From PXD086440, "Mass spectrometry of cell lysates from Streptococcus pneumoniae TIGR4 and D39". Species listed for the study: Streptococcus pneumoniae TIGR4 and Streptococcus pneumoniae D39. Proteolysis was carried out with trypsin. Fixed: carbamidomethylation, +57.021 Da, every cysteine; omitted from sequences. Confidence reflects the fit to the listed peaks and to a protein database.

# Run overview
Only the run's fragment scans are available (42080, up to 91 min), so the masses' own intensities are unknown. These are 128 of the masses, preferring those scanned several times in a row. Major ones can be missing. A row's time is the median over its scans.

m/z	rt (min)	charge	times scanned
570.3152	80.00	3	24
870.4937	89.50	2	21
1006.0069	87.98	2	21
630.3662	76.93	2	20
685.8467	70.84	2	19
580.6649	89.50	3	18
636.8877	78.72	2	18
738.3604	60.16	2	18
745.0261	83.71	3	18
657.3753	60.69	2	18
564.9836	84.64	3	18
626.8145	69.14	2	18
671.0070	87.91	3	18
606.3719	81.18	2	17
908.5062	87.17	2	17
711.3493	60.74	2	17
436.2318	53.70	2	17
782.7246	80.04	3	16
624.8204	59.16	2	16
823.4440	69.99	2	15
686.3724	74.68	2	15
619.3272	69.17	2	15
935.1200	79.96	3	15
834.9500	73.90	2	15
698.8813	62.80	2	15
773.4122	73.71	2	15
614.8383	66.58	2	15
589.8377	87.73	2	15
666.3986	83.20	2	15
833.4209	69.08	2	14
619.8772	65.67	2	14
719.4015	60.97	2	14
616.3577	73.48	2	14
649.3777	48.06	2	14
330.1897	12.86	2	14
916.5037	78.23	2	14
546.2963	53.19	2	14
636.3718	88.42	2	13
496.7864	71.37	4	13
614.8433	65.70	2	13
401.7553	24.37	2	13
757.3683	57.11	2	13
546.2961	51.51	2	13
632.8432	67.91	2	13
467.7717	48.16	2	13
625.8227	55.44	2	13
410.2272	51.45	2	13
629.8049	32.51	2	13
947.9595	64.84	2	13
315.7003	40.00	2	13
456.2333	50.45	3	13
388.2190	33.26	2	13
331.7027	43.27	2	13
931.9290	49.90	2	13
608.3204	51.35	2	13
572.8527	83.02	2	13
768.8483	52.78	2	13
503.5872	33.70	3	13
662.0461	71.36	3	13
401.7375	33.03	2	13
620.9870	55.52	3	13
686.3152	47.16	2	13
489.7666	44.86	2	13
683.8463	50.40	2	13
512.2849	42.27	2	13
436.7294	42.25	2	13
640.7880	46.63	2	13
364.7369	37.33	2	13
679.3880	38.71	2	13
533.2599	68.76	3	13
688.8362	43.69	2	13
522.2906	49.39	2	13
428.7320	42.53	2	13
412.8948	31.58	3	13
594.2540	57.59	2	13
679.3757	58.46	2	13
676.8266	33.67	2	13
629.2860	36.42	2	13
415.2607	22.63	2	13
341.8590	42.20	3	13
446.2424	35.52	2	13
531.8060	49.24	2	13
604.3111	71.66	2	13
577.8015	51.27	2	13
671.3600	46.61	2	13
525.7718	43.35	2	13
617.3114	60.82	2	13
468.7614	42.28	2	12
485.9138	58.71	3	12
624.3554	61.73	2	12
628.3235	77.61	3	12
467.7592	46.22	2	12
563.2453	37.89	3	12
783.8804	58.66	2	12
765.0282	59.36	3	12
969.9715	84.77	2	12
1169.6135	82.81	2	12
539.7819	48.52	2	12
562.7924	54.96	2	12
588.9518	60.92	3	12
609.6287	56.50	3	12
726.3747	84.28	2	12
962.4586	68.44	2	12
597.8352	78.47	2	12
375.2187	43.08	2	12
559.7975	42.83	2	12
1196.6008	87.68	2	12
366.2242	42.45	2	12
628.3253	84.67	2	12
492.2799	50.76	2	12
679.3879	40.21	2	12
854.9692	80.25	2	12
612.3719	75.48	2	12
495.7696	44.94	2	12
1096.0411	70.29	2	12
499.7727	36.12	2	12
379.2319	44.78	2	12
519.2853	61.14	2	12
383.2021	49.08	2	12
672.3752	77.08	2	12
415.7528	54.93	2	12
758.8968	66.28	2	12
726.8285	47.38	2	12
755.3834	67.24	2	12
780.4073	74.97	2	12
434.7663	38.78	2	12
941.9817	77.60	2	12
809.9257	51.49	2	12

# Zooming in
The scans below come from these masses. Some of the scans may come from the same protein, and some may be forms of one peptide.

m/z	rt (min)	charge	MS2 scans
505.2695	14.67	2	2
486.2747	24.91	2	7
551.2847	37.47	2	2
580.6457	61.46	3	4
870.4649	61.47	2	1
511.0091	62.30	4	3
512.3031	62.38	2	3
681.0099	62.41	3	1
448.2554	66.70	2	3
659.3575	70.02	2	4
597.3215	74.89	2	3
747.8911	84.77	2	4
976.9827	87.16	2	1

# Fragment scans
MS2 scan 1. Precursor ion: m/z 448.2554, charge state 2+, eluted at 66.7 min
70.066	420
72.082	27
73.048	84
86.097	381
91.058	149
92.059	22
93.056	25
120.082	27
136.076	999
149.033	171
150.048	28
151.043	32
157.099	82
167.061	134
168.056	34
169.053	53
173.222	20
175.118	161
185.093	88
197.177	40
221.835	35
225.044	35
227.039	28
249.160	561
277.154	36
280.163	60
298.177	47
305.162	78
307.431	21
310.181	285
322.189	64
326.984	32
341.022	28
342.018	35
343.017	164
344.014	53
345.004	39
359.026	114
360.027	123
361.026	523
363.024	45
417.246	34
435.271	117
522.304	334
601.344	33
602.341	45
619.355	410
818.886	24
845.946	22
Marked peaks: 136.076 (Imm-Y); 249.160 (a2); 70.066 (Imm-P); 619.355 (y5); 86.097 (Imm-L/I); 522.304 (y4); 310.181 (y5^2+); 175.118 (y1); 435.271 (y3); 185.093 (int. PS); 157.099 (int. PS-CO); 305.162 (y2-NH3); 322.189 (y2); 280.163 (int. PSL-H2O); 298.177 (int. PSL); 277.154 (b2); 601.344 (y5-H2O); 120.082 (Imm-F)
Interpretation: LYPSLFR, probability 99%

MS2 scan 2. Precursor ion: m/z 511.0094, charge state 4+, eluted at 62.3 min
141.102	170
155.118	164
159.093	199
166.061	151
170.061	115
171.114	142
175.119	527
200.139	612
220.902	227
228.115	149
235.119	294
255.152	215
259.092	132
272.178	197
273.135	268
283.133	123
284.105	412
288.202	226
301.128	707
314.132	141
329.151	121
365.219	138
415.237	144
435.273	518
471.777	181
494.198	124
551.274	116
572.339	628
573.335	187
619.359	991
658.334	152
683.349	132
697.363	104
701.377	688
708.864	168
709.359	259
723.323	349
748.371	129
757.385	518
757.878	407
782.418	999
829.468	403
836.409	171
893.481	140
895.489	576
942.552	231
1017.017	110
Marked peaks: 701.377 (y5); 572.339 (y4); 200.139 (a2); 175.119 (y1); 757.385 (y12^2+); 435.273 (y3); 829.468 (y6); 942.552 (y7); 288.202 (y2); 471.777 (y7^2+); 708.864 (y11^2+); 658.334 (y10^2+); 415.237 (y6^2+); 748.371 (y12-H2O^2+)
Interpretation: NLYHPTDEELKEHFIR, probability 99%

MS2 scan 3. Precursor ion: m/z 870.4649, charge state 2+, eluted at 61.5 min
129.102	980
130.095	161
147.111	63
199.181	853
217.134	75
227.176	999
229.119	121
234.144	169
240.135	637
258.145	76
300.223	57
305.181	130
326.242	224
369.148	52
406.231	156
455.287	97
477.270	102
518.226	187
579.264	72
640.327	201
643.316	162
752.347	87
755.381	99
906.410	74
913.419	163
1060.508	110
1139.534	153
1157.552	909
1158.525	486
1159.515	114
Marked peaks: 227.176 (b2); 129.102 (y1-H2O); 1157.552 (y11); 199.181 (a2); 240.135 (int. EK-H2O); 326.242 (b3); 640.327 (y6); 518.226 (int. PFGTD); 234.144 (y2); 913.419 (y9); 643.316 (y12^2+); 406.231 (y4); 1139.534 (y11-H2O); 305.181 (y3); 229.119 (int. VE); 1060.508 (y10); 477.270 (y5); 455.287 (b4); 258.145 (int. EK); 147.111 (y1)
Interpretation: LIVEKPFGTDYATASK, probability 99%

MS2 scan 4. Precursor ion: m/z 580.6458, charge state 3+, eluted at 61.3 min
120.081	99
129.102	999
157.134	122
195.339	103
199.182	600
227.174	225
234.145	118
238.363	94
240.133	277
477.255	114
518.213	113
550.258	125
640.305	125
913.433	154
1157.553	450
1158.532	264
Same neutral mass as scan 3, in a different charge state and at about the same time. Shared peaks include scan 3's b2, y2, y9 and y11.
Marked peaks: 129.102 (y1-H2O); 199.182 (a2); 1157.553 (y11); 227.174 (b2); 913.433 (y9); 234.145 (y2); 120.081 (Imm-F)
Interpretation: LIVEKPFGTDYATASK, probability 90%

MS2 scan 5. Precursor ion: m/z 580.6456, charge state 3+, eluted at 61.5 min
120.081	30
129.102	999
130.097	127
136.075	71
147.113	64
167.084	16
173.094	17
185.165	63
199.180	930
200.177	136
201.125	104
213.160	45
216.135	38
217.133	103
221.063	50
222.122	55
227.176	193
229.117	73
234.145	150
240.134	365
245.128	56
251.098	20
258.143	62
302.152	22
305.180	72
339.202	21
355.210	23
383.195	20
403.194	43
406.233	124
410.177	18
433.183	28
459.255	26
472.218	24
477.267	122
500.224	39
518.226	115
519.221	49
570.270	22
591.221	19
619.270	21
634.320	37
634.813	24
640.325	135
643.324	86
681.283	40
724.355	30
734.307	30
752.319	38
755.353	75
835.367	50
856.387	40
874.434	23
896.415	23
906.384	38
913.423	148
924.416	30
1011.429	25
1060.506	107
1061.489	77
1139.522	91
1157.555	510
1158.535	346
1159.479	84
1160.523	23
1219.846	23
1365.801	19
The same neutral mass as scan 3, at another charge and at about the same time. Shared peaks include that scan's y3, y4, y5, y6, y9, y10, y11 and y12^2+.
Marked peaks: 129.102 (y1-H2O); 199.180 (a2); 1157.555 (y11); 240.134 (int. EK-H2O); 227.176 (b2); 234.145 (y2); 913.423 (y9); 640.325 (y6); 406.233 (y4); 477.267 (y5); 518.226 (int. PFGTD); 1060.506 (y10); 201.125 (int. VE-CO); 217.133 (int. PF-CO); 1139.522 (y11-H2O); 643.324 (y12^2+); 755.353 (y7); 229.117 (int. VE); 305.180 (y3); 136.075 (Imm-Y); 147.113 (y1); 185.165 (int. IV-CO); 258.143 (int. EK); 245.128 (int. PF); 213.160 (int. IV); 681.283 (int. PFGTDY); 216.135 (y2-H2O); 634.320 (y12-H2O^2+); 120.081 (Imm-F); 459.255 (y5-H2O); 634.813 (y12-NH3^2+); 896.415 (y9-NH3); 570.270 (y11-H2O^2+); 302.152 (int. PFG); 173.094 (int. AT)
Interpretation: LIVEKPFGTDYATASK, probability 99%

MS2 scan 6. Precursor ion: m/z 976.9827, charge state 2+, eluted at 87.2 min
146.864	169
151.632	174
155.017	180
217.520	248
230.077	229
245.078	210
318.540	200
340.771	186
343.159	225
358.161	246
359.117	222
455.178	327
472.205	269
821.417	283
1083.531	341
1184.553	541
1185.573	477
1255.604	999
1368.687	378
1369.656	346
Marked peaks: 1255.604 (y10); 1184.553 (y9); 1368.687 (y11); 1083.531 (y8); 455.178 (b4-NH3); 821.417 (y6); 472.205 (b4); 358.161 (int. DEL); 230.077 (int. ND); 343.159 (b3); 245.078 (int. DE)
Interpretation: LNDELLATFDEEQIFR, probability 90%

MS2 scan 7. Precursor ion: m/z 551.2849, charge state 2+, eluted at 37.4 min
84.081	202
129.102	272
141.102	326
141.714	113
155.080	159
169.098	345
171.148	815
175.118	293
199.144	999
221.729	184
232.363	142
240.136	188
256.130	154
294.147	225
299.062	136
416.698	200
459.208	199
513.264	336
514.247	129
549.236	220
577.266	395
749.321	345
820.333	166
Marked peaks: 199.144 (b2); 171.148 (a2); 577.266 (y5); 169.098 (int. AP); 513.264 (y5-CH4SO); 141.102 (int. AP-CO); 129.102 (y1-H2O); 294.147 (y2); 84.081 (Imm-K-NH3); 416.698 (y8^2+); 155.080 (int. PG); 256.130 (int. PGT)
Interpretation: VVAPGTPADM(ox)K, probability 90%

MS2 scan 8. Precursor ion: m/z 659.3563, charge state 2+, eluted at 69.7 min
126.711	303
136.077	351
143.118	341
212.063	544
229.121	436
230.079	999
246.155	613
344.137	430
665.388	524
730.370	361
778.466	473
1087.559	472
Marked peaks: 230.079 (b2); 212.063 (b2-H2O); 665.388 (y5); 778.466 (y6); 136.077 (Imm-Y)
Interpretation: DNNPVIILEYK, probability 90%

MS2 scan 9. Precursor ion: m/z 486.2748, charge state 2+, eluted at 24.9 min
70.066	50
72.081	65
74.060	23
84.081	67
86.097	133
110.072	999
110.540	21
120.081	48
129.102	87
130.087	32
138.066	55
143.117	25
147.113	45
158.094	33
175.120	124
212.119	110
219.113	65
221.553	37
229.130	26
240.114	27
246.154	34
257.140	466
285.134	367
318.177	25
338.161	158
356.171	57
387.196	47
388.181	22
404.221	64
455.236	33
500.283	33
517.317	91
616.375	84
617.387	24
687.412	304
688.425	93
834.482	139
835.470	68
Marked peaks: 110.072 (Imm-H); 257.140 (a2); 285.134 (b2); 687.412 (y7); 338.161 (b3-H2O); 834.482 (y8); 86.097 (Imm-L/I); 175.120 (y1); 517.317 (y5); 616.375 (y6); 72.081 (Imm-V); 219.113 (int. FA); 404.221 (y4); 356.171 (b3); 120.081 (Imm-F); 387.196 (y4-NH3); 246.154 (y2); 158.094 (y1-NH3); 500.283 (y5-NH3); 455.236 (b4); 229.130 (y2-NH3); 74.060 (Imm-T)
Interpretation: HFAVIGTAR, probability 99%

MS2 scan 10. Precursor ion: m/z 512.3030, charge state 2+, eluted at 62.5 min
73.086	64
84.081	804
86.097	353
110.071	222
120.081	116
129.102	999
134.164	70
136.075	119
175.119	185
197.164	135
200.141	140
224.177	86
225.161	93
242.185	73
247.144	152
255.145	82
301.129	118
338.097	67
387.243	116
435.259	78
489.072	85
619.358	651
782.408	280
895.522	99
Marked peaks: 84.081 (Imm-K-NH3); 619.358 (y5); 86.097 (Imm-L/I); 782.408 (y6); 175.119 (y1); 136.075 (Imm-Y); 120.081 (Imm-F); 387.243 (b3-H2O); 225.161 (b2-NH3); 224.177 (b2-H2O); 242.185 (b2)
Interpretation: KLYPSLFR, probability 90%

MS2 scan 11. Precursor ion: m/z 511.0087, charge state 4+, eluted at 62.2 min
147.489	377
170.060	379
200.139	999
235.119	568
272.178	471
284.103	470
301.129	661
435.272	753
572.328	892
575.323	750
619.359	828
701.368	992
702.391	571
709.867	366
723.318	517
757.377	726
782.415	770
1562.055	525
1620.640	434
Same precursor as scan 2 and at about the same time. Recurring here: that scan's y3, y4, y5 and y12^2+.
Marked peaks: 200.139 (a2); 701.368 (y5); 572.328 (y4); 435.272 (y3); 757.377 (y12^2+)
Interpretation: NLYHPTDEELKEHFIR, probability 90%

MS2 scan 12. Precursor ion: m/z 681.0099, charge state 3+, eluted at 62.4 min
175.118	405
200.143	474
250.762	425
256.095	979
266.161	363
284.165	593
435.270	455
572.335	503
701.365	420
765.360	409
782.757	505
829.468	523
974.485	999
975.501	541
Same neutral mass as scan 2, at another charge and at about the same time. The peaks in common include that scan's y1, y3, y4, y5 and y6.
Marked peaks: 829.468 (y6); 572.335 (y4); 200.143 (a2); 435.270 (y3); 701.365 (y5); 175.118 (y1)
Interpretation: NLYHPTDEELKEHFIR, probability 90%

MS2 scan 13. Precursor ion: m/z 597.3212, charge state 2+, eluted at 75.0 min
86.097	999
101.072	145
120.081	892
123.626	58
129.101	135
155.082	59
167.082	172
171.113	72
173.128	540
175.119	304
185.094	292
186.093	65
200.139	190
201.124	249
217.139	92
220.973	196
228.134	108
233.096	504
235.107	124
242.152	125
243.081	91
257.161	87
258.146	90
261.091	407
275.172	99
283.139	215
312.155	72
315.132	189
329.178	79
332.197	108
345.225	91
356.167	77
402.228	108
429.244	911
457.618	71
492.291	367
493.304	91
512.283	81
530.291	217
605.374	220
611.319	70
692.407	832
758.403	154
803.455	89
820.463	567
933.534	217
Marked peaks: 86.097 (Imm-L/I); 120.081 (Imm-F); 692.407 (y6); 820.463 (y7); 173.128 (int. SI-CO); 233.096 (a2); 261.091 (b2); 492.291 (y4); 175.119 (y1); 201.124 (int. SI); 605.374 (y5); 933.534 (y8); 101.072 (Imm-Q); 402.228 (y7-NH3^2+); 332.197 (int. IFA); 243.081 (b2-H2O); 345.225 (y3); 803.455 (y7-NH3); 257.161 (y2-NH3); 329.178 (int. IQS); 356.167 (b3-H2O); 171.113 (int. AV)
Interpretation: EMIQSIFAVR, probability 99%

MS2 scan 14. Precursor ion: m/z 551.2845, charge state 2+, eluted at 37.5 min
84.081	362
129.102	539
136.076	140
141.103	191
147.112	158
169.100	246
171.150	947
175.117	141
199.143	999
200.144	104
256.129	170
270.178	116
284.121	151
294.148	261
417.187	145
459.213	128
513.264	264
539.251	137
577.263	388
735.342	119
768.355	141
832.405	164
Same precursor as scan 7 and at about the same time. Recurring here: that scan's b2, y2 and y5.
Marked peaks: 199.143 (b2); 171.150 (a2); 129.102 (y1-H2O); 577.263 (y5); 84.081 (Imm-K-NH3); 513.264 (y5-CH4SO); 294.148 (y2); 256.129 (int. PGT); 147.112 (y1); 284.121 (int. PAD); 735.342 (y7); 270.178 (b3)
Interpretation: VVAPGTPADM(ox)K, probability 99%

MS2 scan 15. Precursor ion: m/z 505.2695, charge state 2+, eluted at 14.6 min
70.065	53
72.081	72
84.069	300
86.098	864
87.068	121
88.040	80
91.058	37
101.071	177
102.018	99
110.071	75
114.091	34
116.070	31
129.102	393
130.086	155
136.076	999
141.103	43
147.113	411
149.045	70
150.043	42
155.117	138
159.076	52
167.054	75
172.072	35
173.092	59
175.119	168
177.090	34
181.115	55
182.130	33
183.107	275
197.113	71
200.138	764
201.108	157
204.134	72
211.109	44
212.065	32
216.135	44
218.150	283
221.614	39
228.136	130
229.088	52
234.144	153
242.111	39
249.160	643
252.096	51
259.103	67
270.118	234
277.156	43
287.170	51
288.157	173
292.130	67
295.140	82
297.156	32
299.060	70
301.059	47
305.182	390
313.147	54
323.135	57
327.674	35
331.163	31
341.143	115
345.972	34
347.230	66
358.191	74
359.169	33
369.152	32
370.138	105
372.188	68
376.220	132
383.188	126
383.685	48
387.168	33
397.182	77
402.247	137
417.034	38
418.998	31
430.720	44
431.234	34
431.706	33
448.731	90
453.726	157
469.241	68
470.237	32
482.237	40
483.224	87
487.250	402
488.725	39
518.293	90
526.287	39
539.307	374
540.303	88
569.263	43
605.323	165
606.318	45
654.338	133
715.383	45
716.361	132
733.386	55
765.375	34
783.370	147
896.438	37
Marked peaks: 136.076 (Imm-Y); 86.098 (Imm-L/I); 249.160 (a2); 147.113 (y1); 129.102 (y1-H2O); 101.071 (Imm-Q); 605.323 (y6); 130.086 (y1-NH3); 234.144 (y2); 716.361 (y7-NH3); 518.293 (y5); 448.731 (y8^2+); 358.191 (y7-H2O^2+); 372.188 (int. SGNL); 259.103 (int. SGN); 347.230 (y3); 733.386 (y7); 715.383 (y7-H2O); 216.135 (y2-H2O); 277.156 (b2); 896.438 (y8)
Interpretation: LYQSGNLSK, probability 99%

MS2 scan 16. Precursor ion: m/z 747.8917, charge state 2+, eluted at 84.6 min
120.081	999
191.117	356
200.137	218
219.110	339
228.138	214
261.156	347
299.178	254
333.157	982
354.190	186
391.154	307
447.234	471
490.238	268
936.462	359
Marked peaks: 120.081 (Imm-F); 333.157 (b3); 447.234 (y3); 936.462 (y7); 191.117 (a2); 261.156 (y2); 219.110 (b2)
Interpretation: FANLIFENVWNK, probability 90%

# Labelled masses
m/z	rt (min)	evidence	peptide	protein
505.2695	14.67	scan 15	LYQSGNLSK	zwf
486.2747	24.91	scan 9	HFAVIGTAR	zwf
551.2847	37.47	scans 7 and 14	VVAPGTPADM(ox)K	Acetoin dehydrogenase, E1 component, beta subunit (A0A0H2UQ21)
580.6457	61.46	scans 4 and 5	LIVEKPFGTDYATASK	zwf
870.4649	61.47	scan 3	LIVEKPFGTDYATASK	zwf
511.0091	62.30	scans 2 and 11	NLYHPTDEELKEHFIR	zwf
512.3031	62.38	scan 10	KLYPSLFR	zwf
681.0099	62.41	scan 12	NLYHPTDEELKEHFIR	zwf
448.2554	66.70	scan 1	LYPSLFR	zwf
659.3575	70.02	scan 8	DNNPVIILEYK	Acetoin dehydrogenase, E1 component, beta subunit (A0A0H2UQ21)
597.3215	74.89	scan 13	EMIQSIFAVR	zwf
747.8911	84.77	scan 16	FANLIFENVWNK	zwf
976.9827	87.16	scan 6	LNDELLATFDEEQIFR	zwf

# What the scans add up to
- Scans 1, 2, 3, 4, 5, 6, 9, 10, 11, 12, 13, 15 and 16: 9 peptides of Glucose-6-phosphate 1-dehydrogenase (zwf, O54537). These scans cover residues 20-45, 143-174, 182-203 and 270-285 of its 495 residues.
- Scans 7, 8 and 14: 2 peptides of Acetoin dehydrogenase, E1 component, beta subunit (SP_1163, A0A0H2UQ21). These scans cover residues 147-157 and 166-176 of its 330 residues.